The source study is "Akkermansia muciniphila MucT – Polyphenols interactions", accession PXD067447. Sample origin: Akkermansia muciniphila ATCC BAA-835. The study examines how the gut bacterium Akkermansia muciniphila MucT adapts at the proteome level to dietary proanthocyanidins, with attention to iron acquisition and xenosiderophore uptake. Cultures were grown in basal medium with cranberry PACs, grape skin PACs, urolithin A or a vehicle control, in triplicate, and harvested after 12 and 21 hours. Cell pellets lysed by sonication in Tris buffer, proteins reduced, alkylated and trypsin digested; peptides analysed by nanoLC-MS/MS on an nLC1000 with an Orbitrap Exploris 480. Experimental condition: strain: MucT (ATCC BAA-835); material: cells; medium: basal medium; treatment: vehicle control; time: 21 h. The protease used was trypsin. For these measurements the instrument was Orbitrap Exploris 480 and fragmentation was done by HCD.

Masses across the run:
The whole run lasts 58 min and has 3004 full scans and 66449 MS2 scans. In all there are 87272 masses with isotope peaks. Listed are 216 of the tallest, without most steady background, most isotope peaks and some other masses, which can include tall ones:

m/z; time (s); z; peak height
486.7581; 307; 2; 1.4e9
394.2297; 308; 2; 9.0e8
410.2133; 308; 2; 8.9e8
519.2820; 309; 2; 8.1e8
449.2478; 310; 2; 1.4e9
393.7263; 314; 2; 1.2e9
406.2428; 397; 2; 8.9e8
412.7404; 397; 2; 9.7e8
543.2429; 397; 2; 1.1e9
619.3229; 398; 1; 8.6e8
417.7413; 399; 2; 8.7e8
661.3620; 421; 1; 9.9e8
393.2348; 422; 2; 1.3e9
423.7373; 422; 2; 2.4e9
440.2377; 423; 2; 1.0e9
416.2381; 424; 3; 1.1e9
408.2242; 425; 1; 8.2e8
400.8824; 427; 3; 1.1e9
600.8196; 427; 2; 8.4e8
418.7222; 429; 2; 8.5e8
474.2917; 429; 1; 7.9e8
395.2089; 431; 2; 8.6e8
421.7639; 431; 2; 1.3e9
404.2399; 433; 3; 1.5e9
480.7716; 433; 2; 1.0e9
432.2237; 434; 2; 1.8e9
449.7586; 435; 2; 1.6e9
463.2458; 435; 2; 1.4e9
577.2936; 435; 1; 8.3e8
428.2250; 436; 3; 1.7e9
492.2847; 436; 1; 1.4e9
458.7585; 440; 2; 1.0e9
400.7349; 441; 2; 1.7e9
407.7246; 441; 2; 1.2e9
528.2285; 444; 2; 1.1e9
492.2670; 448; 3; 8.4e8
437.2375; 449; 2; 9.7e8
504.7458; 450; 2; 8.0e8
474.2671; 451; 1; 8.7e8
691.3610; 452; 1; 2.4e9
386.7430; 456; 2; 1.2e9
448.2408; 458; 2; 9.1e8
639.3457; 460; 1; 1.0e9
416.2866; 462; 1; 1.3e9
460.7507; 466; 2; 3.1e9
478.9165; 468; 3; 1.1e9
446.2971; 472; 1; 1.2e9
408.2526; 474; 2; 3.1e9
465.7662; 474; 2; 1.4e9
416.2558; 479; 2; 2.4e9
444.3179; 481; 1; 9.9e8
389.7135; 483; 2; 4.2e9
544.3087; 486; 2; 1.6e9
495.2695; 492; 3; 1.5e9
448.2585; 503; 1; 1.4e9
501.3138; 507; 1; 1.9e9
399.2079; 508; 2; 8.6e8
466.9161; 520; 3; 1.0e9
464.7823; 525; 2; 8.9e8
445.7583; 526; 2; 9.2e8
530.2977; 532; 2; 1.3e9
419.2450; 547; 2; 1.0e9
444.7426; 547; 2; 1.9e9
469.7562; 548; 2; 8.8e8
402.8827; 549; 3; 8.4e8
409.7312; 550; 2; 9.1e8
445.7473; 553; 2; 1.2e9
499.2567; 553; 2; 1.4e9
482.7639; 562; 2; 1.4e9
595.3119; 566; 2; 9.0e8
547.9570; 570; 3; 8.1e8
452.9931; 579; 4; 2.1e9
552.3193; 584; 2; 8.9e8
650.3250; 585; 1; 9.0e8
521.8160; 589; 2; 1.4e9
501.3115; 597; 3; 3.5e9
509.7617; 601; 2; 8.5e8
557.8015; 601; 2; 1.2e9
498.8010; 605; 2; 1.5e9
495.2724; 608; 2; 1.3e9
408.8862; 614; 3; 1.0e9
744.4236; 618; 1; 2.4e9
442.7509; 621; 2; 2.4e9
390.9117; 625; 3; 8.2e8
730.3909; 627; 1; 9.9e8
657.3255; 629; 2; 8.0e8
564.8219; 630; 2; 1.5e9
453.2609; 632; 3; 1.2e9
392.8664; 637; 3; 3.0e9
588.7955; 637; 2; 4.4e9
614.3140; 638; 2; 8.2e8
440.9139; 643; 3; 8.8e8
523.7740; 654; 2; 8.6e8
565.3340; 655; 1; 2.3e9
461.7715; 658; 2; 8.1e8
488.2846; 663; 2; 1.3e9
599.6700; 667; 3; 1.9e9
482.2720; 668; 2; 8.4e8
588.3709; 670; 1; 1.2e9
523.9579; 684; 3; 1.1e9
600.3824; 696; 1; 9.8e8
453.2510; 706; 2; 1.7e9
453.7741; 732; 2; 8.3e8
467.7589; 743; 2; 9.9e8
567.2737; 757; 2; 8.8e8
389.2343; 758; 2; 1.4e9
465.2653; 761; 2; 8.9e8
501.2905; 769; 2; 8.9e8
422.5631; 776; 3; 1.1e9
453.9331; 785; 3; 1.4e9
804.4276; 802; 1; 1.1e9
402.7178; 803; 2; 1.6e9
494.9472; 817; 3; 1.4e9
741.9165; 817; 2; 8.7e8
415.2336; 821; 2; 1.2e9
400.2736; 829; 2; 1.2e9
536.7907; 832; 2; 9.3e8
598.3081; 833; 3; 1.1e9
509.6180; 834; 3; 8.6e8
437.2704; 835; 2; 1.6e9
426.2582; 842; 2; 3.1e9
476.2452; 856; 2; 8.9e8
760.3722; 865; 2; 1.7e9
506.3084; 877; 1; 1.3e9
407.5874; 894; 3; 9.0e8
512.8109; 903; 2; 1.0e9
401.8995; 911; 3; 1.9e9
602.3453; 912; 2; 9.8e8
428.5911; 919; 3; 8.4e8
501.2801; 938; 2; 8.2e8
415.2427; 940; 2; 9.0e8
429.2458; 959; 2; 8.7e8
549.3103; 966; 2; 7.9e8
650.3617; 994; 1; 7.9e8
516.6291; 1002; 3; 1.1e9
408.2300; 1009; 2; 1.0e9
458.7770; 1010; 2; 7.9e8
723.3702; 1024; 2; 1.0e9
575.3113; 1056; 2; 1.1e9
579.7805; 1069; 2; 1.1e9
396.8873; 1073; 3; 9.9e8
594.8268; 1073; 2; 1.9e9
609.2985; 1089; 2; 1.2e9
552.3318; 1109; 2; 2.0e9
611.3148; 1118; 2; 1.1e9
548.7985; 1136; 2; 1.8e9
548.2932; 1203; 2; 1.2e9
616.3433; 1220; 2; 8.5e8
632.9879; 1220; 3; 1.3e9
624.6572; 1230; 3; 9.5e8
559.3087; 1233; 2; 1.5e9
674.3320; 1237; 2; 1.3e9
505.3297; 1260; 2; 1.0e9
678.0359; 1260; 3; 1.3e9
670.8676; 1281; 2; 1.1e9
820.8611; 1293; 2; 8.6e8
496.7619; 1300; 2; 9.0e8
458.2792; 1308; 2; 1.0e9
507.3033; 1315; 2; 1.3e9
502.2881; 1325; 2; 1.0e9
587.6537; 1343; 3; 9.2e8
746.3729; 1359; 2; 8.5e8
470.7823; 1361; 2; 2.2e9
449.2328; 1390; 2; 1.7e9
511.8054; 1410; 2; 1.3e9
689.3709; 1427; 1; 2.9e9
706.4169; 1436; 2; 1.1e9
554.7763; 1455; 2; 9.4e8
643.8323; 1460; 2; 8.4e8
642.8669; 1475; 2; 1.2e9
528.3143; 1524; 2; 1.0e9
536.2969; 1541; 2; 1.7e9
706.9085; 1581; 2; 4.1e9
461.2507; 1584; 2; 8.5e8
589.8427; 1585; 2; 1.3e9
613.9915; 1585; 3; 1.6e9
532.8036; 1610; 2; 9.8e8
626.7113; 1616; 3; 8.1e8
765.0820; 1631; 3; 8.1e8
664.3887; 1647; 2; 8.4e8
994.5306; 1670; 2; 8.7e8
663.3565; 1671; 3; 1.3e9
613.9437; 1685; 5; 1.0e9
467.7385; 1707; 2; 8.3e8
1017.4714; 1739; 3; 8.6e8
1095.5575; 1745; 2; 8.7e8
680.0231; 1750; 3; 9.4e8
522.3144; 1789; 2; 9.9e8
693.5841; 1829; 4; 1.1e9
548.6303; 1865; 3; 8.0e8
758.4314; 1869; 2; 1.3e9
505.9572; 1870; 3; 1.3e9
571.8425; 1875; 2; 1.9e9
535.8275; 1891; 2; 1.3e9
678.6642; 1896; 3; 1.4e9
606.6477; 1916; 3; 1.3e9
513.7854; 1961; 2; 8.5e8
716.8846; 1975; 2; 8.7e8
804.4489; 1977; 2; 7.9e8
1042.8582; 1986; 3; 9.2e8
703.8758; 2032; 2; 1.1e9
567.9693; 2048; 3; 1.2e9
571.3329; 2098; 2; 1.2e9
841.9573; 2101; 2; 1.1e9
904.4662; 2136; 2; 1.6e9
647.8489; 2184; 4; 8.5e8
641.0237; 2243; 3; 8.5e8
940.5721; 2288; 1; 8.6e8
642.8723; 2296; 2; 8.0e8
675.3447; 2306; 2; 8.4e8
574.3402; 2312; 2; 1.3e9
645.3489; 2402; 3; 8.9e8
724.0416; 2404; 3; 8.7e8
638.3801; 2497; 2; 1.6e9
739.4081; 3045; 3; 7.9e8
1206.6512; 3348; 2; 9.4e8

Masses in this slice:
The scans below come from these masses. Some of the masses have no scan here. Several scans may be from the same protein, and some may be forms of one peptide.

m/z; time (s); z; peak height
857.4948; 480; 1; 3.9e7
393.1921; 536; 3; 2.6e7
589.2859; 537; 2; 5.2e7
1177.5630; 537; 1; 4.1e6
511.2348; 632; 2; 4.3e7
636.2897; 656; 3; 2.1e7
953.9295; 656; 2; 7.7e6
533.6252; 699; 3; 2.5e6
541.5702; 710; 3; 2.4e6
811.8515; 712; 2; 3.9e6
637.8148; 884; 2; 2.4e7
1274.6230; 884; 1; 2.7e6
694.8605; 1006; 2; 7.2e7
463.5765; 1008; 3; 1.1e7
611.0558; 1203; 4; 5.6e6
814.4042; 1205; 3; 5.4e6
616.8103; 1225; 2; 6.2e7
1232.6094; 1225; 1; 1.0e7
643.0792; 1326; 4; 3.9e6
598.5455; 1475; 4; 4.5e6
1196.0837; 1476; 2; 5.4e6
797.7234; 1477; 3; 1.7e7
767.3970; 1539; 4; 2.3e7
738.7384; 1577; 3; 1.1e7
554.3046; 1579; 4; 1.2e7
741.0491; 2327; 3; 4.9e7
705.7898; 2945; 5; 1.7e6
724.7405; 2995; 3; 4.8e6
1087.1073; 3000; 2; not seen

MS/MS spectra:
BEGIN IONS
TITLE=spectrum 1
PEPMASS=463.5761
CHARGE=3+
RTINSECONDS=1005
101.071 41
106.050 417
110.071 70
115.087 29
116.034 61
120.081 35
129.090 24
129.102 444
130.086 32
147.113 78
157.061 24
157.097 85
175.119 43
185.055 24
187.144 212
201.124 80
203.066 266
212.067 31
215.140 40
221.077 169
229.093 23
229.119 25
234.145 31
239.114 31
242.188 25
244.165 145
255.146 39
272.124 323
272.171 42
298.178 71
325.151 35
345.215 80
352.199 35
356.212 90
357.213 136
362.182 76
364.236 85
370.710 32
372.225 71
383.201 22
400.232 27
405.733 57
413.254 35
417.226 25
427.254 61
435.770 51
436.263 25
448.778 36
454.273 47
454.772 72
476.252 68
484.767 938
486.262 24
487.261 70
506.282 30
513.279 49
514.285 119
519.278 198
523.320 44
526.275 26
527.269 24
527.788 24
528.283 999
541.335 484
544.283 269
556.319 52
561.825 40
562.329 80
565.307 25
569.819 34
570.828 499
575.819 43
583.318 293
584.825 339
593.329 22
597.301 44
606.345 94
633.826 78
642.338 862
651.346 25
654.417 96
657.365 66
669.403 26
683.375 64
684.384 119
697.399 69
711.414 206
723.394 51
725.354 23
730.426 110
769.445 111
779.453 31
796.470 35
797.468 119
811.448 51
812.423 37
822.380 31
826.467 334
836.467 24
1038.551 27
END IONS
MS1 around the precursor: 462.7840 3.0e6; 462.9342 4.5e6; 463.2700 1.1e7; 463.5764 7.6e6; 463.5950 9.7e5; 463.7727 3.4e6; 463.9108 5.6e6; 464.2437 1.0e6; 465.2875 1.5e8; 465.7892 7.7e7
Putative peptide: RINREAIDSLDS
Assignment confidence: near certain
From: ATP synthase subunit b (atpF, B2UNX8)
Explained peaks:
- y1, 106.050
- y2, 221.077
- b6^2+, 370.710
- b7^2+, 427.254
- b8^2+, 484.767
- b9^2+, 528.283
- b10^2+, 584.825
- b11^2+, 642.338
- y2-H2O, 203.066
- b6-NH3, 723.394
- b7-NH3, 836.467
- b8-NH3^2+, 476.252
- b9-H2O^2+, 519.278
- b10-H2O^2+, 575.819
- b11-NH3^2+, 633.826
- INRE internal, 513.279
Another precursor seems to contribute: LLHPTPALGSQPR, charge 3, m/z 462.93; its peaks: y1 175.119, y2 272.171, b3 364.236, y3 400.232, y4 487.261, y5 544.283, y6 657.365, b7 730.426

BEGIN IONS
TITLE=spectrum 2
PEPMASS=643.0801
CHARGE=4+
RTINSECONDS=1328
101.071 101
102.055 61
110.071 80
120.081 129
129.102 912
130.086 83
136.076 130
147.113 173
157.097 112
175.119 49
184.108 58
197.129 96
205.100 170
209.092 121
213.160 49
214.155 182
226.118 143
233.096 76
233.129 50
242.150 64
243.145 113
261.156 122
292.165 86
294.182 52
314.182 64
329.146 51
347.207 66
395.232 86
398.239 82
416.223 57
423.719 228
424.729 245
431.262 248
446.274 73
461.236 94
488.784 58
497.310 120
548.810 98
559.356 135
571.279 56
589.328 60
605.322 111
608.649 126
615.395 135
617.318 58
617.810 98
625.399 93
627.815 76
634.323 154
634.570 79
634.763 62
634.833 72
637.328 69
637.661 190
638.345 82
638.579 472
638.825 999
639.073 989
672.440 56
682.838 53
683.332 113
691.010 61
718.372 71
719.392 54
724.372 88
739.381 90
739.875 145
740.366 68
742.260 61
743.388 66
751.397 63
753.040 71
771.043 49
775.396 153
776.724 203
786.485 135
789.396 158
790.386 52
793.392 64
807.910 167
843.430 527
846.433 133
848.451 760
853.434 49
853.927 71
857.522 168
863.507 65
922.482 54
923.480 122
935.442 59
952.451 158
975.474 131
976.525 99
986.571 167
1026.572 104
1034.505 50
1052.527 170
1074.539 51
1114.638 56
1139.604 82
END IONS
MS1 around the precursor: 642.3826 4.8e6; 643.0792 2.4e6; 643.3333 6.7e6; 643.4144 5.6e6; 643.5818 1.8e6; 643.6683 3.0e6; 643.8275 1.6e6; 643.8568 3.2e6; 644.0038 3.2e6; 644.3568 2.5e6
Putative peptide: QLASVKEQTHEMLVEAGEKGQEK
Assignment confidence: near certain
From: ATP synthase subunit b (atpF, B2UNX8)
Explained peaks:
- y1, 147.113
- y4, 461.236
- y5, 589.328
- y6, 718.372
- y7, 775.396
- y8, 846.433
- y8^2+, 423.719
- y9, 975.474
- y10, 1074.539
- y18^3+, 691.010
- y20^3+, 753.040
- y21^3+, 776.724
- b2, 242.150
- y1-H2O, 129.102
- y1-NH3, 130.086
- b11-H2O^2+, 617.318
- b11-NH3^2+, 617.810
- b12-H2O^2+, 682.838
- b12-NH3^2+, 683.332
- b13-H2O^2+, 739.381
- b13-NH3^2+, 739.875
- b14-NH3^2+, 789.396
- b15-H2O^2+, 853.434
- b15-NH3^2+, 853.927
- a1, 101.071
- a2, 214.155
- parent-H2O^4+, 638.579
- parent-NH3^4+, 638.825
- KGQ internal, 314.182
- imm. E, 102.055
- imm. H, 110.071
- parent-NH3^4+ iso1, 639.073
Another precursor seems to contribute: ATQEANILVTAR, charge 2, m/z 643.86; its peaks: y1 175.119, y4 446.274, y5 559.356, y6 672.440, y7 786.485, y8 857.522

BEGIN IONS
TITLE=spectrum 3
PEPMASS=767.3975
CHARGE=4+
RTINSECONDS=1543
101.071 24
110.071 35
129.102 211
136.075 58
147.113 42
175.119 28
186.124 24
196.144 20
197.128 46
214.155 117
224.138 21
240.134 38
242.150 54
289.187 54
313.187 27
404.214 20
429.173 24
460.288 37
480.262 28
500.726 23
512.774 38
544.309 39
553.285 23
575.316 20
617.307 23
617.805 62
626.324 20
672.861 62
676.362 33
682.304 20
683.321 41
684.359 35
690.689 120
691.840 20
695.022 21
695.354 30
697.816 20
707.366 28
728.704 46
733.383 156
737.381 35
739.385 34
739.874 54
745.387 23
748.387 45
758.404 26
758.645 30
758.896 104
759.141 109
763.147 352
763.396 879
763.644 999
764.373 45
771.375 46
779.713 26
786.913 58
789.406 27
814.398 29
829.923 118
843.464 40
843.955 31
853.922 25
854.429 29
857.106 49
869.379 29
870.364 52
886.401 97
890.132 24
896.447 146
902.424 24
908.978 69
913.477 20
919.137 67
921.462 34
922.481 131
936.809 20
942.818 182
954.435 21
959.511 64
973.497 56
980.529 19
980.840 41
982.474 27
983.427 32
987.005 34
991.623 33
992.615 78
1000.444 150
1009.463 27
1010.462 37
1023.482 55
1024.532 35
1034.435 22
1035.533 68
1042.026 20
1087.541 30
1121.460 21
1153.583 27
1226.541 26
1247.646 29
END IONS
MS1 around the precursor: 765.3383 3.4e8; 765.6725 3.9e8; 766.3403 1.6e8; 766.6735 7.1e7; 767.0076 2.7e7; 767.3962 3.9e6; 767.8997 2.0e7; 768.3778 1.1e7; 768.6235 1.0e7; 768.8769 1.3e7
Putative peptide: (pyro)-QLASVKEQTHEM(ox)LVEAGEKGQEKIDAAK
Assignment confidence: very likely
From: ATP synthase subunit b (atpF, B2UNX8)
Explained peaks:
- y1, 147.113
- y3, 289.187
- y4, 404.214
- y9, 959.511
- y9^2+, 480.262
- y10^2+, 544.309
- y13^2+, 672.861
- y14^2+, 737.381
- y15^2+, 786.913
- y16^2+, 843.464
- b10^2+, 553.285
- b11^2+, 617.805
- y1-H2O, 129.102
- b10-H2O, 1087.541
- a2, 197.128
- imm. Q, 101.071
- imm. H, 110.071
Another precursor seems to contribute: GNQRVTDDNPEGKYQTLEKYGTDLTAR, charge 4, m/z 768.13; its peaks: y1 175.119, y4 460.288, y5 575.316, y6 676.362, y7 733.383, b7 771.375, b8 886.401, y8 896.447, b9 1000.444, y10 1153.583, b11 1226.541

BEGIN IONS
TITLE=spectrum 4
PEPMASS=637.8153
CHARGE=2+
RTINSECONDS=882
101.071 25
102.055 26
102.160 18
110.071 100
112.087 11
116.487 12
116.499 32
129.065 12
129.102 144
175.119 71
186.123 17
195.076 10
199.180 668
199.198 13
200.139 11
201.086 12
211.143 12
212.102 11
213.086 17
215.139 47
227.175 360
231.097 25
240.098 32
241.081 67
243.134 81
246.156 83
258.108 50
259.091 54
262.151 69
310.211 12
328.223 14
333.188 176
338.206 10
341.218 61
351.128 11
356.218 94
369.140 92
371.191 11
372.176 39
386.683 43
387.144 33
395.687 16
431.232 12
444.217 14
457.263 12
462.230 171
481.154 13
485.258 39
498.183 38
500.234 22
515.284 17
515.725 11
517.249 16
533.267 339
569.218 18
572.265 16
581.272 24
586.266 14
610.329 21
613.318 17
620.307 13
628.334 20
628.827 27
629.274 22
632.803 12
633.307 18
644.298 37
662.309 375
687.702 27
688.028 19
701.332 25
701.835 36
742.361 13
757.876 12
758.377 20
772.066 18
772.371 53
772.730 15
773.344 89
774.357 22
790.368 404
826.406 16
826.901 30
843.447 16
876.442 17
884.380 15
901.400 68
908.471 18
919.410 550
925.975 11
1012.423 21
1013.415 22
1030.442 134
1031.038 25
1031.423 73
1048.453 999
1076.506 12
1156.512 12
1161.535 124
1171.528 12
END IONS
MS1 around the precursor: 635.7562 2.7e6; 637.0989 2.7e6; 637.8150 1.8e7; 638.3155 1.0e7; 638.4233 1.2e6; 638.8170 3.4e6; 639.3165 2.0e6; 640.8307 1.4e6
Putative peptide: LLEEQEAEASR
Assignment confidence: near certain
From: ATP synthase subunit b (atpF, B2UNX8)
Explained peaks:
- y1, 175.119
- y2, 262.151
- y3, 333.188
- y4, 462.230
- y5, 533.267
- y6, 662.309
- y7, 790.368
- y7^2+, 395.687
- y8, 919.410
- y9, 1048.453
- y10, 1161.535
- y10^2+, 581.272
- b2, 227.175
- b3, 356.218
- b4, 485.258
- b5, 613.318
- b6, 742.361
- y4-H2O, 444.217
- y6-H2O, 644.298
- y7-NH3, 773.344
- y7-H2O^2+, 386.683
- y8-H2O, 901.400
- y9-H2O, 1030.442
- y9-NH3, 1031.423
- y9-H2O^2+, 515.725
- y10-H2O^2+, 572.265
- b3-H2O, 338.206
- a2, 199.180
- a3, 328.223
- a4, 457.263
- EA internal, 201.086
- LE-CO internal, 215.139
- EE-CO internal, 231.097
- EQ-H2O internal, 240.098
- EE-H2O internal, 241.081
- LE internal, 243.134
- EQ internal, 258.108
- EE internal, 259.091
- LEE internal, 372.176
- LEEQ internal, 500.234
- imm. Q, 101.071
- imm. E, 102.055
- imm. R-NH3, 112.087

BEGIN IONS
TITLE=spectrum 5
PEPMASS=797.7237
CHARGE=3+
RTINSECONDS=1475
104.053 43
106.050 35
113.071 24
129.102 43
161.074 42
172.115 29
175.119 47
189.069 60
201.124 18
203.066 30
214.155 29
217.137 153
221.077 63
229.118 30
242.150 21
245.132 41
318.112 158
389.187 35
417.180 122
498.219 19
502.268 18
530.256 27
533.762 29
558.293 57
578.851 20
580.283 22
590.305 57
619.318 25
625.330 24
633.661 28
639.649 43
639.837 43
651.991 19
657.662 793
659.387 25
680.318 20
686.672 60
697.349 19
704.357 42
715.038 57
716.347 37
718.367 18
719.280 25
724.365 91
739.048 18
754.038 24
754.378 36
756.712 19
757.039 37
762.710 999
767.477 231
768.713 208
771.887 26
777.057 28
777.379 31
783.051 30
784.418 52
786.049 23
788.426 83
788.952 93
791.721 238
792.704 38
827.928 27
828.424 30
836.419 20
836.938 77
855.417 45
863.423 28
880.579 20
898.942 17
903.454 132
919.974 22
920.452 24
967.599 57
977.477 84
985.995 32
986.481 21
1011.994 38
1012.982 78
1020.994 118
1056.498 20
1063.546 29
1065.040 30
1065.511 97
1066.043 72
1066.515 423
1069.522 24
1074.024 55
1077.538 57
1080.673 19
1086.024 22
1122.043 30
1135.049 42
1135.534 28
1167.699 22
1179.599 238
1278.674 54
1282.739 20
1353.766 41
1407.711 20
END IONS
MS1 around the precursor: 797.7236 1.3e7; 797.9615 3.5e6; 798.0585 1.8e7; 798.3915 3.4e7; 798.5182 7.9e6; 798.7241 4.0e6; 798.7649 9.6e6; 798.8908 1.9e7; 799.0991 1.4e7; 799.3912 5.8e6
Relative to scan 1, this peptide measures about 1002.44 Da heavier. The peaks in common include scan 1's y1 and y2. Moved by the same mass, divided by the ion's charge: that scan's b8^2+ to 985.995 (b16^2+ here).
Putative peptide: MLTEEDQRRINREAIDSLDS
Assignment confidence: very likely
From: ATP synthase subunit b (atpF, B2UNX8)
Explained peaks:
- y1, 106.050
- y2, 221.077
- y14^2+, 836.938
- y18^2+, 1074.024
- y18^3+, 716.347
- y19^3+, 754.038
- b2, 245.132
- b6, 719.280
- b9^2+, 580.283
- b12^2+, 771.887
- b13^2+, 836.419
- b16^2+, 985.995
- y2-H2O, 203.066
- y14-H2O^2+, 827.928
- y14-NH3^2+, 828.424
- y18-NH3^2+, 1065.511
- y19-NH3^2+, 1122.043
- b14-NH3^2+, 863.423
- b15-NH3^2+, 919.974
- b16-NH3^2+, 977.477
- b17-NH3^2+, 1020.994
- b18-NH3^2+, 1077.538
- b19-NH3^2+, 1135.049
- a2, 217.137
- parent-H2O^3+, 791.721
- imm. M, 104.053
- y19^3+ iso1, 754.378
Another precursor seems to contribute: GMEVIYDEENLKR, charge 2, m/z 798.39; its peaks: y1 175.119, b2 189.069, b3 318.112, b4 417.180, y5 659.387, y6 788.426, y7 903.454, y8 1066.515, y9 1179.599, y10 1278.674, y11 1407.711

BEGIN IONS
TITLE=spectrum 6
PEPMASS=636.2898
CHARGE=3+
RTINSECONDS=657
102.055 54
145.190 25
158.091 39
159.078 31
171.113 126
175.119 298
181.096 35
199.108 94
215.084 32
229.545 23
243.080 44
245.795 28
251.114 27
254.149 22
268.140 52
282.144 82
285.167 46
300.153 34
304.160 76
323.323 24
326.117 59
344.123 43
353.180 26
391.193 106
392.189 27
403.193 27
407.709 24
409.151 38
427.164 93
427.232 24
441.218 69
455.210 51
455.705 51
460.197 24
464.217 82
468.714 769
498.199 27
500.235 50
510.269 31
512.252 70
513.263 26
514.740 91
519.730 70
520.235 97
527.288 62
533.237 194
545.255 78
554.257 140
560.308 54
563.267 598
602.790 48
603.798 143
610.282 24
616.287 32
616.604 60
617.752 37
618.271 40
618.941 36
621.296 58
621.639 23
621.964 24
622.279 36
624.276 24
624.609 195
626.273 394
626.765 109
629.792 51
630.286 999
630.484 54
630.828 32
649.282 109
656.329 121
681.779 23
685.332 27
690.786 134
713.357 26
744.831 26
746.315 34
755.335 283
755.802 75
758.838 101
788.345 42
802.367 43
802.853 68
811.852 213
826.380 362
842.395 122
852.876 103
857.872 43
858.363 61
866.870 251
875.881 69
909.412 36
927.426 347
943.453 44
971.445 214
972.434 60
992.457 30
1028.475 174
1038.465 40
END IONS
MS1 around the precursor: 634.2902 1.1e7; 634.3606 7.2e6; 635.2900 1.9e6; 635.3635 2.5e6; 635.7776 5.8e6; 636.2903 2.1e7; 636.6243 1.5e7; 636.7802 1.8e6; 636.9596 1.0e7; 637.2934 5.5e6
Putative peptide: QRIEEGEEMREESER
Assignment confidence: near certain
From: ATP synthase subunit b (atpF, B2UNX8)
Explained peaks:
- y1, 175.119
- y2, 304.160
- y3, 391.193
- y4, 520.235
- y5, 649.282
- y6^2+, 403.193
- y7^2+, 468.714
- y8^2+, 533.237
- y10^2+, 626.273
- y11^2+, 690.786
- y13^2+, 811.852
- b2, 285.167
- b4, 527.288
- b5, 656.329
- b6, 713.357
- b7, 842.395
- b8, 971.445
- b10^2+, 629.792
- b12^2+, 758.838
- b13^2+, 802.367
- b14^2+, 866.870
- y1-NH3, 158.091
- y6-NH3, 788.345
- y7-NH3^2+, 460.197
- y10-NH3^2+, 617.752
- y11-H2O^2+, 681.779
- y12-H2O^2+, 746.315
- y13-H2O^2+, 802.853
- b2-NH3, 268.140
- b4-NH3, 510.269
- b14-H2O^2+, 857.872
- b14-NH3^2+, 858.363
- a8, 943.453
- parent-H2O^3+, 630.286
- imm. E, 102.055

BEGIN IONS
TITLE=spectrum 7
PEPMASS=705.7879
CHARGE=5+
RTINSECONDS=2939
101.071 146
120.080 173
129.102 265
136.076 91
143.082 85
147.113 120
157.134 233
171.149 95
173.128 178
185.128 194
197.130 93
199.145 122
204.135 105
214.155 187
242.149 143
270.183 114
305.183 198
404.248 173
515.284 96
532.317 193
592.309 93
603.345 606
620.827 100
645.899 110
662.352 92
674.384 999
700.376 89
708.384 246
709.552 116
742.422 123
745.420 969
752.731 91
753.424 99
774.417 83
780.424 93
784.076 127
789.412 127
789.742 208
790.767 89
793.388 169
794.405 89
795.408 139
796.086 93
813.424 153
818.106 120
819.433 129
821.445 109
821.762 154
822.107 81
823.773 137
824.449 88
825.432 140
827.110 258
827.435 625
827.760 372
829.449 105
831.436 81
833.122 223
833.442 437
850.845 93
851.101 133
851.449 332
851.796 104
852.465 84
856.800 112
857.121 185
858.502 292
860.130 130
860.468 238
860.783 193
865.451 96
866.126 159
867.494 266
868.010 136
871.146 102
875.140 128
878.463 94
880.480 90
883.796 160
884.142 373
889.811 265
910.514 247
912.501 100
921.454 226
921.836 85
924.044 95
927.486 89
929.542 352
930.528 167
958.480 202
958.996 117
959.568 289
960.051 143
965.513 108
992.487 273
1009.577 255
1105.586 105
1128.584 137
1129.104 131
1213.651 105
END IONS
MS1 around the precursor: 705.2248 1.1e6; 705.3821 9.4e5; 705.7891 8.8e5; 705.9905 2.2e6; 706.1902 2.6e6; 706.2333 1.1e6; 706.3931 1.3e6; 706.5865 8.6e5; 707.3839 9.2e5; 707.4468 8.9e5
Putative peptide: QLAELEQQKEREALKEQFGQLVALAAAQVTGK
Assignment confidence: very likely
From: ATP synthase subunit b (atpF, B2UNX8)
Explained peaks:
- y1, 147.113
- y2, 204.135
- y3, 305.183
- y4, 404.248
- y5, 532.317
- y6, 603.345
- y7, 674.384
- y8, 745.420
- y9, 858.502
- y10, 929.542
- b2, 242.149
- b19^2+, 1128.584
- b19^3+, 752.731
- b20^3+, 795.408
- b21^3+, 833.122
- b22^3+, 866.126
- b23^3+, 889.811
- b24^3+, 927.486
- y1-H2O, 129.102
- y5-NH3, 515.284
- y10-NH3, 912.501
- b7-H2O, 794.405
- b14-NH3^2+, 825.432
- a1, 101.071
- a2, 214.155
- imm. F, 120.080
Another precursor seems to contribute: GLVKWSAPAVLAQMDTLWK, charge 3, m/z 705.39; its peaks: b3 270.183, y5 662.352, b7 742.422, y6 793.388, b9 910.514, y7 921.454, y8 992.487, b10 1009.577

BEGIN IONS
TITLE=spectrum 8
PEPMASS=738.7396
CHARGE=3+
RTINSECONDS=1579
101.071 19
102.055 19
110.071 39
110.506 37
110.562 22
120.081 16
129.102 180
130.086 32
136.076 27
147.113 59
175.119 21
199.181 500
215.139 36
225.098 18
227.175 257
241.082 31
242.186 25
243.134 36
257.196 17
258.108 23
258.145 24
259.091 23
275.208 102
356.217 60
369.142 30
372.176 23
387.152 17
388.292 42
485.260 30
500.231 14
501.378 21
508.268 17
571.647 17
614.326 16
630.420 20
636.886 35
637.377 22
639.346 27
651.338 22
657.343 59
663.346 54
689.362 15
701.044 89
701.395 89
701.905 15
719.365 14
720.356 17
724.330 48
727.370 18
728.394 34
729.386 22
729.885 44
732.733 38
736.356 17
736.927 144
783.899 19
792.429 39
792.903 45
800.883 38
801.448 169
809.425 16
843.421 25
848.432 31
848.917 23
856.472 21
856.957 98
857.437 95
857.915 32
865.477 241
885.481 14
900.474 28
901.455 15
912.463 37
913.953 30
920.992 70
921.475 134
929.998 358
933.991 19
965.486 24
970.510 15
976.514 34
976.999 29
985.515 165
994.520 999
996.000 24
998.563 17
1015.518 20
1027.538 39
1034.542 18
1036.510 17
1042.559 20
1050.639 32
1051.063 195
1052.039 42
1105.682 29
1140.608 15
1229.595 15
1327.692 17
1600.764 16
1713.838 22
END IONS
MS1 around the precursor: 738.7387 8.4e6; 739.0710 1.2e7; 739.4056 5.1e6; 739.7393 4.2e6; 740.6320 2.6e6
Compared with scan 4, this peptide measures about 939.58 Da heavier. Recurring here: scan 4's b2, b3 and b4. Moved by the same mass, divided by the ion's charge: scan 4's y7^2+ to 865.477 (y15^2+ here), y10^2+ to 1051.063 (y18^2+ here).
Putative peptide: LLEEQEAEASRKAEEIIKK
Assignment confidence: near certain
From: ATP synthase subunit b (atpF, B2UNX8)
Explained peaks:
- y1, 147.113
- y2, 275.208
- y3, 388.292
- y4, 501.378
- y5, 630.420
- y11^2+, 636.886
- y13^2+, 736.927
- y14^2+, 801.448
- y15^2+, 865.477
- y16^2+, 929.998
- y17^2+, 994.520
- y17^3+, 663.346
- y18^2+, 1051.063
- y18^3+, 701.044
- b2, 227.175
- b3, 356.217
- b4, 485.260
- b14^2+, 792.903
- b15, 1713.838
- b16^2+, 913.953
- b17^2+, 970.510
- b18^2+, 1034.542
- y1-H2O, 129.102
- y1-NH3, 130.086
- y2-H2O, 257.196
- y15-H2O^2+, 856.472
- y15-NH3^2+, 856.957
- y16-H2O^2+, 920.992
- y16-NH3^2+, 921.475
- y17-H2O^2+, 985.515
- y18-NH3^2+, 1042.559
- b13-H2O^2+, 719.365
- b14-H2O^2+, 783.899
- a2, 199.181
- parent-H2O^3+, 732.733
- LE-CO internal, 215.139
- EE-H2O internal, 241.082
- IK internal, 242.186
- LE internal, 243.134
- EQ internal, 258.108
- EE internal, 259.091
- EEQ-H2O internal, 369.142
- LEE internal, 372.176
- EEQ internal, 387.152
- imm. Q, 101.071
- imm. E, 102.055

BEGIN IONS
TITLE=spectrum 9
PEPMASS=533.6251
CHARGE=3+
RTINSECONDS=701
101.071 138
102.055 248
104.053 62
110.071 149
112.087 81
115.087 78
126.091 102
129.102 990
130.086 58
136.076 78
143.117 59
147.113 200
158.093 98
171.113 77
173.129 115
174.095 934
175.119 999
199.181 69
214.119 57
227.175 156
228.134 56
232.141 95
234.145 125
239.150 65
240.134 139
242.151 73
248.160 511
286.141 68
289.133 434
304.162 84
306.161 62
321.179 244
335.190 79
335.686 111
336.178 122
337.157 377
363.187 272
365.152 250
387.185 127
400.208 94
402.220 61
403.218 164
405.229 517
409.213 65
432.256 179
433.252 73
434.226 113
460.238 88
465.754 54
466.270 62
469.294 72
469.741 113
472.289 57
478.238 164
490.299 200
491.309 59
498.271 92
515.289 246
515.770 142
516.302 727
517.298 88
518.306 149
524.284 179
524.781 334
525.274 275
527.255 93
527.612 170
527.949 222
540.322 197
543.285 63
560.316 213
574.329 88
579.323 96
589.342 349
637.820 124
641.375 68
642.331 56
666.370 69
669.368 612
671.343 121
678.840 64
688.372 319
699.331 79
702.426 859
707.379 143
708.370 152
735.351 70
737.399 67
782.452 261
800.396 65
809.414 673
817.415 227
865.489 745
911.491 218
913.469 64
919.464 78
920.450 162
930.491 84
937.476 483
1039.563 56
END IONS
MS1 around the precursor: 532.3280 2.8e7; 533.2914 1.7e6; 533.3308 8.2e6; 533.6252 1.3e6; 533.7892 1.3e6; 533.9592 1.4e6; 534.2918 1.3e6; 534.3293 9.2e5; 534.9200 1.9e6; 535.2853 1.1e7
Putative peptide: ARQLAELEQQKER
Assignment confidence: near certain
From: ATP synthase subunit b (atpF, B2UNX8)
Explained peaks:
- y1, 175.119
- y2, 304.162
- y3, 432.256
- y4, 560.316
- y5, 688.372
- y6, 817.415
- y6^2+, 409.213
- y7, 930.491
- y7^2+, 465.754
- b4, 469.294
- b5, 540.322
- b6, 669.368
- b6^2+, 335.190
- b7, 782.452
- b8, 911.491
- b9, 1039.563
- y1-NH3, 158.093
- y4-NH3, 543.285
- y5-NH3, 671.343
- y5-H2O^2+, 335.686
- y5-NH3^2+, 336.178
- y6-NH3, 800.396
- y6-H2O^2+, 400.208
- y7-NH3, 913.469
- a6, 641.375
- parent-NH3^3+, 527.949
- imm. Q, 101.071
- imm. E, 102.055
- imm. R-NH3, 112.087

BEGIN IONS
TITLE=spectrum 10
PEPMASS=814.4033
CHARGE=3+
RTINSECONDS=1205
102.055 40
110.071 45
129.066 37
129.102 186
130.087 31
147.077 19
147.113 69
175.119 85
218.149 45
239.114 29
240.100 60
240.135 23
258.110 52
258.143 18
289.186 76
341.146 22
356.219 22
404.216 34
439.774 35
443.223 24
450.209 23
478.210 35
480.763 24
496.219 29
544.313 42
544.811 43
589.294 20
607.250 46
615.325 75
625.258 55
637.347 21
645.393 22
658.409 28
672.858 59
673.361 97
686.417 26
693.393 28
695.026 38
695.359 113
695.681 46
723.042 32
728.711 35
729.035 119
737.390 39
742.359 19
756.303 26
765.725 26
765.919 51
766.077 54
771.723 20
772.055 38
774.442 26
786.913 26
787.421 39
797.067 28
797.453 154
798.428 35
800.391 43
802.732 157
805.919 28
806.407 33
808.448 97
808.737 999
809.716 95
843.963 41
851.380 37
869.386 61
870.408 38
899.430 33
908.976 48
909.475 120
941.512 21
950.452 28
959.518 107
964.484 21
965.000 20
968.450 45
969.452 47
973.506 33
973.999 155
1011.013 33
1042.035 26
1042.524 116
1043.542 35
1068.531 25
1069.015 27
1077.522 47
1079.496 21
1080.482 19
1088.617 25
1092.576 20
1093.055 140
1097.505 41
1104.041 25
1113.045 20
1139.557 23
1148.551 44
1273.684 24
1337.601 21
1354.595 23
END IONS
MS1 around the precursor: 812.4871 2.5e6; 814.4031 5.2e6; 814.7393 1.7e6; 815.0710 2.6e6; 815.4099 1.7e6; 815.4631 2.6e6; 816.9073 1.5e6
Against scan 3, this peptide measures about 625.37 Da lighter. Recurring here: that scan's y1, y3, y4, y9, y10^2+, y13^2+, y14^2+ and y15^2+.
Putative peptide: EQTHEMLVEAGEKGQEKIDAAK
Assignment confidence: near certain
From: ATP synthase subunit b (atpF, B2UNX8)
Explained peaks:
- y1, 147.113
- y2, 218.149
- y3, 289.186
- y4, 404.216
- y6, 645.393
- y7, 774.442
- y9, 959.518
- y10^2+, 544.313
- y12, 1273.684
- y12^2+, 637.347
- y13^2+, 672.858
- y14^2+, 737.390
- y15^2+, 786.913
- y17^2+, 908.976
- y18^2+, 973.506
- y19^2+, 1042.035
- y19^3+, 695.026
- y20^3+, 728.711
- b2, 258.110
- b4, 496.219
- b5, 625.258
- b6, 756.303
- b7, 869.386
- b8, 968.450
- b9, 1097.505
- b12, 1354.595
- y1-H2O, 129.102
- y1-NH3, 130.087
- y9-H2O, 941.512
- y18-H2O^2+, 964.484
- y18-NH3^2+, 965.000
- b2-H2O, 240.100
- b3-H2O, 341.146
- b4-H2O, 478.210
- b5-H2O, 607.250
- b7-H2O, 851.380
- b8-H2O, 950.452
- b9-H2O, 1079.496
- b9-NH3, 1080.482
- b21-NH3^2+, 1139.557
- a1, 102.055
- parent-NH3^3+, 808.737
- AG internal, 129.066
- TH internal, 239.114
- EKGQ internal, 443.223
- imm. H, 110.071
- y10^2+ iso1, 544.811
- y13^2+ iso1, 673.361
- y15^2+ iso1, 787.421
- b8 iso1, 969.452

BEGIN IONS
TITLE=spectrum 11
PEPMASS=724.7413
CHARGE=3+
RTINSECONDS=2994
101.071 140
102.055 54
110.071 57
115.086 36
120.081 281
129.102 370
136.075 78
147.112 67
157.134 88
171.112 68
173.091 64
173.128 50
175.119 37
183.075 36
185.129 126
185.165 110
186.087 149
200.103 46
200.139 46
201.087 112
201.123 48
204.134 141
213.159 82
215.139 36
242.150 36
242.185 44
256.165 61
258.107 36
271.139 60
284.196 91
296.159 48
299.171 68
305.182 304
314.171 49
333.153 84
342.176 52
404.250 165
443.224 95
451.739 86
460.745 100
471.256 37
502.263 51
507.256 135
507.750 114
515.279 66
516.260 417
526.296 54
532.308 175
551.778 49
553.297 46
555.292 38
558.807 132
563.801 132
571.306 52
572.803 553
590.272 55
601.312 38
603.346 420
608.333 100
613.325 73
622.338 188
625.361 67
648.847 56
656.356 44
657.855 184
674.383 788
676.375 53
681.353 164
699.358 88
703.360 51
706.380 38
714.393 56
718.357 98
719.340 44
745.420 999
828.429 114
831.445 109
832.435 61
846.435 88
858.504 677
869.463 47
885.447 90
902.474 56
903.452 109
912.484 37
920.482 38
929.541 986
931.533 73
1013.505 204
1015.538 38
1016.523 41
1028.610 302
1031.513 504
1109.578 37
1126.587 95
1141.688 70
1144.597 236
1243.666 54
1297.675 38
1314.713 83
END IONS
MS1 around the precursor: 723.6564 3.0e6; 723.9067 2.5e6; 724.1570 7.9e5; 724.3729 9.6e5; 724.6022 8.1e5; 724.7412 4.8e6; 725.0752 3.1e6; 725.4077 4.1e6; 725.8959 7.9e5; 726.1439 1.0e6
Against scan 7, the neutral mass is about 1352.70 Da lighter. Recurring here: that scan's y3, y4, y5, y6, y7, y8, y9 and y10.
Putative peptide: EALKEQFGQLVALAAAQVTGK
Assignment confidence: near certain
From: ATP synthase subunit b (atpF, B2UNX8)
Explained peaks:
- y1, 147.112
- y2, 204.134
- y3, 305.182
- y4, 404.250
- y5, 532.308
- y6, 603.346
- y7, 674.383
- y8, 745.420
- y9, 858.504
- y10, 929.541
- y11, 1028.610
- y12, 1141.688
- b2, 201.087
- b3, 314.171
- b5, 571.306
- b7, 846.435
- b8, 903.452
- b9, 1031.513
- b9^2+, 516.260
- b10, 1144.597
- b10^2+, 572.803
- b11, 1243.666
- b11^2+, 622.338
- b12, 1314.713
- b12^2+, 657.855
- b13^2+, 714.393
- y1-H2O, 129.102
- y5-NH3, 515.279
- b2-H2O, 183.075
- b3-H2O, 296.159
- b5-H2O, 553.297
- b6-H2O, 681.353
- b7-H2O, 828.429
- b8-H2O, 885.447
- b8-H2O^2+, 443.224
- b9-H2O, 1013.505
- b9-H2O^2+, 507.256
- b9-NH3^2+, 507.750
- b10-H2O, 1126.587
- b10-H2O^2+, 563.801
- b12-NH3, 1297.675
- b12-H2O^2+, 648.847
- a1, 102.055
- a2, 173.091
- AL-CO internal, 157.134
- VA internal, 171.112
- VT-CO internal, 173.128
- AL internal, 185.129
- LV-CO internal, 185.165
- GQ internal, 186.087
- AQ internal, 200.103
- VT internal, 201.123
- LV internal, 213.159
- QL internal, 242.150
- LK internal, 242.185
- ALA internal, 256.165
- EQ internal, 258.107
- AAQ internal, 271.139
- LVA internal, 284.196
- GQL internal, 299.171
- QFG internal, 333.153
- AAAQ internal, 342.176
- imm. Q, 101.071
- imm. F, 120.081

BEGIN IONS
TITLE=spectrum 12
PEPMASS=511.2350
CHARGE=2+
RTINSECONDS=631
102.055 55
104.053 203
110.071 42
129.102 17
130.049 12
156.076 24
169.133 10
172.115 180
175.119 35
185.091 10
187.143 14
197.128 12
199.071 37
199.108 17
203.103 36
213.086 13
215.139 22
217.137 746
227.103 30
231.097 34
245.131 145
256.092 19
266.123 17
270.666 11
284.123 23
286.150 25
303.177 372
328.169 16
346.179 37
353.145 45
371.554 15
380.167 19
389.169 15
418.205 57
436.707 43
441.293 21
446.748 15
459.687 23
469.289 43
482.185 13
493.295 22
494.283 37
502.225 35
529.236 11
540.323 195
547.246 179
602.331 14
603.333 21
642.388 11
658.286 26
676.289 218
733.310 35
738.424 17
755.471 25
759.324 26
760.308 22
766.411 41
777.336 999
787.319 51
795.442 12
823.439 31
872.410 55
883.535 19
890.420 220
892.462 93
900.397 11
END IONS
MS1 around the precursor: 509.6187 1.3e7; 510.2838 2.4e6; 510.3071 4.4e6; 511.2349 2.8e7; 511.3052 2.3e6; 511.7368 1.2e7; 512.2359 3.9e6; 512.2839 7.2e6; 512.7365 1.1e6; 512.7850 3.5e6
Putative peptide: MLTEEDQR
Assignment confidence: near certain
From: ATP synthase subunit b (atpF, B2UNX8)
Explained peaks:
- y1, 175.119
- y2, 303.177
- y3, 418.205
- y4, 547.246
- y5, 676.289
- y6, 777.336
- y6^2+, 389.169
- y7, 890.420
- b2, 245.131
- b3, 346.179
- y2-NH3, 286.150
- y4-H2O, 529.236
- y6-H2O, 759.324
- y6-NH3, 760.308
- y6-H2O^2+, 380.167
- y7-H2O, 872.410
- y7-H2O^2+, 436.707
- b3-H2O, 328.169
- a2, 217.137
- parent-H2O^2+, 502.225
- LT-CO internal, 187.143
- LT-H2O internal, 197.128
- TE-CO internal, 203.103
- TE-H2O internal, 213.086
- LT internal, 215.139
- TE internal, 231.097
- imm. E, 102.055
- imm. M, 104.053

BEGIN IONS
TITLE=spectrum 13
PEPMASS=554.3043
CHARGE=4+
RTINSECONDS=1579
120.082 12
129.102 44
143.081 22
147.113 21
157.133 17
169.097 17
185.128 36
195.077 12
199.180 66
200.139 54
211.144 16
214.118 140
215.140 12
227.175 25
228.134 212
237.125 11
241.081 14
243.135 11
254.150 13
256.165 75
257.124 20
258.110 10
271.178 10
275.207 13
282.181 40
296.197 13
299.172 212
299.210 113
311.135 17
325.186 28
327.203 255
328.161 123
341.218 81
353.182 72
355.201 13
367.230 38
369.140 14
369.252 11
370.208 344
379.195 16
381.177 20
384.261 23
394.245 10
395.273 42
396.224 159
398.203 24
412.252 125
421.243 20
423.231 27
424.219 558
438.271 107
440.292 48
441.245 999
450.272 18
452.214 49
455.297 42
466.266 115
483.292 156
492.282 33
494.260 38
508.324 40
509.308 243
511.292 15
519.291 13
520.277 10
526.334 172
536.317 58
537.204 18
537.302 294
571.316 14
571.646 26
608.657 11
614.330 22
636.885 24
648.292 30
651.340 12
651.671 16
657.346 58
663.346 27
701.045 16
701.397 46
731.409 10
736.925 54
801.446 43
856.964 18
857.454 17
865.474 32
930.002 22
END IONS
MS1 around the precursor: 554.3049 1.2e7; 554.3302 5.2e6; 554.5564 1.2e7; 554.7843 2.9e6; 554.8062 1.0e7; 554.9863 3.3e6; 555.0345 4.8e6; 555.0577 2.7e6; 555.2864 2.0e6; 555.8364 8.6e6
Same neutral mass as scan 8, at another charge and at about the same time. Shared peaks include scan 8's y2, y11^2+, y13^2+, y14^2+, y15^2+, y16^2+, y17^3+ and y18^3+.
Putative peptide: LLEEQEAEASRKAEEIIKK
Assignment confidence: very likely
From: ATP synthase subunit b (atpF, B2UNX8)
Explained peaks:
- y1, 147.113
- y2, 275.207
- y11^2+, 636.885
- y13^2+, 736.925
- y14^2+, 801.446
- y15^2+, 865.474
- y16^2+, 930.002
- y17^3+, 663.346
- y18^3+, 701.045
- b2, 227.175
- y1-H2O, 129.102
- y15-NH3^2+, 856.964
- a2, 199.180

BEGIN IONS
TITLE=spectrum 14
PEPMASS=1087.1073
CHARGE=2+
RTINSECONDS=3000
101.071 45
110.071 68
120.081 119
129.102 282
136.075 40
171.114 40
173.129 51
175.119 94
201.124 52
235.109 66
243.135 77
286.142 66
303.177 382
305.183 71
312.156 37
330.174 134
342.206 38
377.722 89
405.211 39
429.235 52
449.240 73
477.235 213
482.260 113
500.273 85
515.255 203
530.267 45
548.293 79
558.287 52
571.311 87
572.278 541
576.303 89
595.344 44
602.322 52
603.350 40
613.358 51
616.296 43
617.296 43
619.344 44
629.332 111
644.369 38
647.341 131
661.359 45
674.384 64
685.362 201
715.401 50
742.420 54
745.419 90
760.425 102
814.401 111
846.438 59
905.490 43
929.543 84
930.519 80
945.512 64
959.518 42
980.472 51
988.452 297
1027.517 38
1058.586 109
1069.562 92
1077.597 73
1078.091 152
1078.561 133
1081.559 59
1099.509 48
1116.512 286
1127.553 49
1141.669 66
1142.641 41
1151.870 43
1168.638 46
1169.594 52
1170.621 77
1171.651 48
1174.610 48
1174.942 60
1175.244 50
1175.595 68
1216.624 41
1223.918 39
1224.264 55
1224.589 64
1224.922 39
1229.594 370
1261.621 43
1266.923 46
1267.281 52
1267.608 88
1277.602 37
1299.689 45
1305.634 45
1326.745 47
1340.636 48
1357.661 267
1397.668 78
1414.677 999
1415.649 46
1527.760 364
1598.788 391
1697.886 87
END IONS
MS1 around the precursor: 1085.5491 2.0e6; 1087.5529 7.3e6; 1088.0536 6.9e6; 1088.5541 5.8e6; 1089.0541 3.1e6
Putative peptide: EALKEQFGQLVALAAAQVTGK selected as M+1
Assignment confidence: toss-up
From: ATP synthase subunit b (atpF, B2UNX8), if the peptide is right
Explained peaks:
- y3, 305.183
- y6, 603.350
- y7, 674.384
- y8, 745.419
- y10, 929.543
- b5, 571.311
- b7, 846.438
- y1-H2O, 129.102
- parent-H2O^2+, 1077.597
- parent-NH3^2+, 1078.091
- imm. Q, 101.071
- imm. F, 120.081

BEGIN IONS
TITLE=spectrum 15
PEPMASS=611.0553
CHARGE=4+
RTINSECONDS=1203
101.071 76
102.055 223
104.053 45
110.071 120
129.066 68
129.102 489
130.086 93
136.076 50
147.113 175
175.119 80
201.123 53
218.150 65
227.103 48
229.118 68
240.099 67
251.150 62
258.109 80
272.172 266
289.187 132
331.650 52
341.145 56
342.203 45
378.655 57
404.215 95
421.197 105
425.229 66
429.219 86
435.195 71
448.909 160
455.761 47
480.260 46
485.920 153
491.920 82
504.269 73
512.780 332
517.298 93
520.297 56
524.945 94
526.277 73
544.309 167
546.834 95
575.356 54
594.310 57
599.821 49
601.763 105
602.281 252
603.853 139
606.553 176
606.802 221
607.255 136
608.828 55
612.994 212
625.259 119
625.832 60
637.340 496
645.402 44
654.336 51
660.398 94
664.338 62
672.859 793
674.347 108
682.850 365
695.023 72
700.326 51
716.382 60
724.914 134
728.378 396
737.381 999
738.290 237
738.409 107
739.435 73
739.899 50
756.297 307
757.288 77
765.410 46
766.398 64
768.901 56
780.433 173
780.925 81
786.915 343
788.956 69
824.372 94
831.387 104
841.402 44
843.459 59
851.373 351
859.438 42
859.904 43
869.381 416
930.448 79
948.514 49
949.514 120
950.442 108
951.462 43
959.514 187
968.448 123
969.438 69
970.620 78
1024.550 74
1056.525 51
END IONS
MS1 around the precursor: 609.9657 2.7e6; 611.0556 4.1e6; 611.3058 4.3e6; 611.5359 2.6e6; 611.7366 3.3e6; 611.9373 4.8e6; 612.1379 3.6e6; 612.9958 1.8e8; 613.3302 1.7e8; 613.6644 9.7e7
Same neutral mass as scan 10, in a different charge state and at about the same time. Shared peaks include scan 10's y4, y9, y10^2+, y12^2+, y13^2+, y14^2+, y15^2+ and y19^3+.
Putative peptide: EQTHEMLVEAGEKGQEKIDAAK
Assignment confidence: near certain
From: ATP synthase subunit b (atpF, B2UNX8)
Explained peaks:
- y1, 147.113
- y2, 218.150
- y3, 289.187
- y4, 404.215
- y5, 517.298
- y9, 959.514
- y9^2+, 480.260
- y10^2+, 544.309
- y11^2+, 608.828
- y12^2+, 637.340
- y12^3+, 425.229
- y13^2+, 672.859
- y13^3+, 448.909
- y14^2+, 737.381
- y14^3+, 491.920
- y15^2+, 786.915
- y15^3+, 524.945
- y16^2+, 843.459
- y19^3+, 695.023
- b2, 258.109
- b5, 625.259
- b6, 756.297
- b6^2+, 378.655
- b7, 869.381
- b7^2+, 435.195
- b8, 968.448
- y1-H2O, 129.102
- y1-NH3, 130.086
- y2-NH3, 201.123
- y11-H2O^2+, 599.821
- y14-H2O^2+, 728.378
- b2-H2O, 240.099
- b3-H2O, 341.145
- b6-H2O, 738.290
- b7-H2O, 851.373
- b8-H2O, 950.442
- a1, 102.055
- parent-H2O^4+, 606.553
- parent-NH3^4+, 606.802
- AG internal, 129.066
- VE internal, 229.118
- LVE internal, 342.203
- imm. Q, 101.071
- imm. M, 104.053
- imm. H, 110.071

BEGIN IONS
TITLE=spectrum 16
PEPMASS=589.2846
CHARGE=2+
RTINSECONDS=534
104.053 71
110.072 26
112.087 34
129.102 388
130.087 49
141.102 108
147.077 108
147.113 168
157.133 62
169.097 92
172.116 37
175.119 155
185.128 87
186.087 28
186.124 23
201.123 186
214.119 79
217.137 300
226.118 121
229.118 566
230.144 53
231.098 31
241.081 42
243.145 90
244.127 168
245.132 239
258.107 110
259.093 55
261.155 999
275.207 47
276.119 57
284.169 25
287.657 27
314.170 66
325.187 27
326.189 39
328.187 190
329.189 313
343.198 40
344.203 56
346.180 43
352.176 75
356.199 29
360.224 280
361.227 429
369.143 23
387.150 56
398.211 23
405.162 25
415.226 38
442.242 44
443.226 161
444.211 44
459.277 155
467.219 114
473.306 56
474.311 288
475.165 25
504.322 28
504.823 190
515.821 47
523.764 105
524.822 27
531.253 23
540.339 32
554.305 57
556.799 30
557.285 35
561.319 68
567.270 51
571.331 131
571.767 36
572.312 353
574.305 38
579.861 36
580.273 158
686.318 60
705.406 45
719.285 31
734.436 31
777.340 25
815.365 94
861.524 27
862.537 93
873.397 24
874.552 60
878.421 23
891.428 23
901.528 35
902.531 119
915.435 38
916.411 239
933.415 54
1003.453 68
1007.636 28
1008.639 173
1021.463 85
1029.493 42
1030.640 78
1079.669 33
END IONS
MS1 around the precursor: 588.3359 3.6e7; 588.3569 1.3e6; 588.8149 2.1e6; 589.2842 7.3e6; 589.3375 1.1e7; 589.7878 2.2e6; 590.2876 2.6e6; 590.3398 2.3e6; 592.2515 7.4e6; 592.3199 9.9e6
Against scan 12, the neutral mass is about 156.10 Da heavier. Shared peaks include that scan's b2, b3 and y1. Shifted by that mass, divided by the ion's charge: that scan's y2 to 459.277 (y3 here), y3 to 574.305 (y4 here), y6^2+ to 467.219 (y7^2+ here).
Putative peptide: MLTEEDQRR
Assignment confidence: near certain
From: ATP synthase subunit b (atpF, B2UNX8)
Explained peaks:
- y1, 175.119
- y3, 459.277
- y4, 574.305
- y4^2+, 287.657
- y5^2+, 352.176
- y7^2+, 467.219
- y8^2+, 523.764
- b2, 245.132
- b3, 346.180
- b6, 719.285
- b8, 1003.453
- y4-NH3, 557.285
- y5-NH3, 686.318
- y6-NH3, 815.365
- y7-H2O, 915.435
- y7-NH3, 916.411
- y8-NH3, 1029.493
- a2, 217.137
- parent-H2O^2+, 580.273
- TEED internal, 475.165
- imm. M, 104.053
- imm. R-NH3, 112.087

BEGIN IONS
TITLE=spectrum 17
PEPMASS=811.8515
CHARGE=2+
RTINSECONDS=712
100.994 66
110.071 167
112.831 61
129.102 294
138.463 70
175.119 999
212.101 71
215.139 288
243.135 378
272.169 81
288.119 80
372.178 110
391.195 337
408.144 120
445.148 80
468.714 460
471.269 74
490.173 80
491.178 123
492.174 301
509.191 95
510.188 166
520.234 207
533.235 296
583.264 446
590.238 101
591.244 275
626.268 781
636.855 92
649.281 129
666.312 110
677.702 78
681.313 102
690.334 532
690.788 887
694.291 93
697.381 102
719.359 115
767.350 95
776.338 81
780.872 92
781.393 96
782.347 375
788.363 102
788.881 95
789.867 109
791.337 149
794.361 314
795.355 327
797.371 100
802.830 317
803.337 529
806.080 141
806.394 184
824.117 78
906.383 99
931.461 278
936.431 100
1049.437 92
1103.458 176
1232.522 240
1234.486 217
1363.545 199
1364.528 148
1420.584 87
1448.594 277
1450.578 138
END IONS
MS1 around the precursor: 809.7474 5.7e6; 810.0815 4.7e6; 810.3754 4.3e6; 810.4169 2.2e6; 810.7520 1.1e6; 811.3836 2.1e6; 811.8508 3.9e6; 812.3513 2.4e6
Compared with scan 6, the neutral mass is about 284.16 Da lighter. Recurring here: scan 6's y1, y3, y4, y5, y7^2+, y8^2+, y10^2+ and y11^2+. Shifted by that mass: scan 6's b4 to 243.135 (b2 here), b5 to 372.178 (b3 here).
Putative peptide: IEEGEEMREESER
Assignment confidence: near certain
From: ATP synthase subunit b (atpF, B2UNX8)
Explained peaks:
- y1, 175.119
- y3, 391.195
- y4, 520.234
- y5, 649.281
- y7, 936.431
- y7^2+, 468.714
- y8^2+, 533.235
- y10^2+, 626.268
- y11^2+, 690.788
- b2, 243.135
- b3, 372.178
- b9, 1103.458
- b10, 1232.522
- b12, 1448.594
- y6-NH3, 788.363
- y10-NH3, 1234.486
- y11-NH3, 1363.545
- a2, 215.139
- a12, 1420.584
- parent-NH3^2+, 803.337

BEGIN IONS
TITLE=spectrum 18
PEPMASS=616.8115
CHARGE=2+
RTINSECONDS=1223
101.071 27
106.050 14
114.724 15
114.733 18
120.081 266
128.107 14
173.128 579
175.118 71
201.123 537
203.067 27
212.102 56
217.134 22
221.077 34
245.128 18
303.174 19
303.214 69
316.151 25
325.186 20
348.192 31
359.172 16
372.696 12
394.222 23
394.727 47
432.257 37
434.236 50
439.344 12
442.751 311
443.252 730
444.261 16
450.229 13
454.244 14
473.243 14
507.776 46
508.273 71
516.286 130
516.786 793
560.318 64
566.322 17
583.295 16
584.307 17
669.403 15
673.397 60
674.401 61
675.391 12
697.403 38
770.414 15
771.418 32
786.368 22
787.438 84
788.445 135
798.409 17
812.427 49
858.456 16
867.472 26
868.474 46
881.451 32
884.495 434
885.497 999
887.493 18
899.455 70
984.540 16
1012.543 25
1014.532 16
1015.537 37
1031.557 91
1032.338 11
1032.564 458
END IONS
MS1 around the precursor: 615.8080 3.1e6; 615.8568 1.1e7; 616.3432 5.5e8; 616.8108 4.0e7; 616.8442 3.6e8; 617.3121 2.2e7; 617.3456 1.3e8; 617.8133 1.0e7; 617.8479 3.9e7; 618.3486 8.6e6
Relative to scan 1, this peptide measures about 156.10 Da lighter. Shared peaks include scan 1's y1 and y2. Moved by the same mass, divided by the ion's charge: scan 1's b9^2+ to 450.229 (b8^2+ here).
Putative peptide: INREAIDSLDS
Assignment confidence: very likely
From: ATP synthase subunit b (atpF, B2UNX8)
Explained peaks:
- y1, 106.050
- y2, 221.077
- b5, 584.307
- b6, 697.403
- b7, 812.427
- b8, 899.455
- b8^2+, 450.229
- b9, 1012.543
- y2-H2O, 203.067
- y3-H2O, 316.151
- b8-H2O, 881.451
- a6, 669.403
- a9, 984.540
Another precursor seems to contribute: TVFPNLQEKR, charge 2, m/z 616.34; its peaks: y1 175.118, b2 201.123, y2 303.214, b3 348.192, y3 432.257, y4 560.318, y5 673.397, y6 787.438, y7 884.495, y8 1031.557

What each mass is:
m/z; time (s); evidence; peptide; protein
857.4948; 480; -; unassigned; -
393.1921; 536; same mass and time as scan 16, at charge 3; MLTEEDQRR; atpF
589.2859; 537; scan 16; MLTEEDQRR; atpF
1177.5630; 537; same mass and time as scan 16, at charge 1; MLTEEDQRR; atpF
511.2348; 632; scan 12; MLTEEDQR; atpF
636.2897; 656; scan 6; QRIEEGEEMREESER; atpF
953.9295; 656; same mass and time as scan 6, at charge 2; QRIEEGEEMREESER; atpF
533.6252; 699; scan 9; ARQLAELEQQKER; atpF
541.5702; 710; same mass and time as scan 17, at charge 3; IEEGEEMREESER; atpF
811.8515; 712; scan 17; IEEGEEMREESER; atpF
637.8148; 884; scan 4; LLEEQEAEASR; atpF
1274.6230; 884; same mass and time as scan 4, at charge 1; LLEEQEAEASR; atpF
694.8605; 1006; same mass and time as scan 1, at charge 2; RINREAIDSLDS; atpF
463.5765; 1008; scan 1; RINREAIDSLDS; atpF
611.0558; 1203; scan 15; EQTHEMLVEAGEKGQEKIDAAK; atpF
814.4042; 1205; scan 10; EQTHEMLVEAGEKGQEKIDAAK; atpF
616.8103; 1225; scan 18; INREAIDSLDS; atpF
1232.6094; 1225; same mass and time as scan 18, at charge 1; INREAIDSLDS; atpF
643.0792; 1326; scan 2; QLASVKEQTHEMLVEAGEKGQEK; atpF
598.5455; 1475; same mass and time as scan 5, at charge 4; MLTEEDQRRINREAIDSLDS; atpF
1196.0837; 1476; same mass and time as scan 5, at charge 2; MLTEEDQRRINREAIDSLDS; atpF
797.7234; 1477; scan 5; MLTEEDQRRINREAIDSLDS; atpF
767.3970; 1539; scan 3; (pyro)-QLASVKEQTHEM(ox)LVEAGEKGQEKIDAAK; atpF
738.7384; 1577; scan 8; LLEEQEAEASRKAEEIIKK; atpF
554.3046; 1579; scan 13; LLEEQEAEASRKAEEIIKK; atpF
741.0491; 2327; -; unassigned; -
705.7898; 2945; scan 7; QLAELEQQKEREALKEQFGQLVALAAAQVTGK; atpF
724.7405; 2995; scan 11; EALKEQFGQLVALAAAQVTGK; atpF
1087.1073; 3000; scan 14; EALKEQFGQLVALAAAQVTGK selected as M+1 (only a guess); atpF, if the peptide is right

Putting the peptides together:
- Scans 1, 2, 3, 4, 5, 6, 7, 8, 9, 10, 11, 12, 13, 15, 16, 17 and 18: 15 peptides of ATP synthase subunit b (atpF, B2UNX8). These scans cover residues 55-97 and 103-175 of its 175 residues. Scan 14 may belong here too.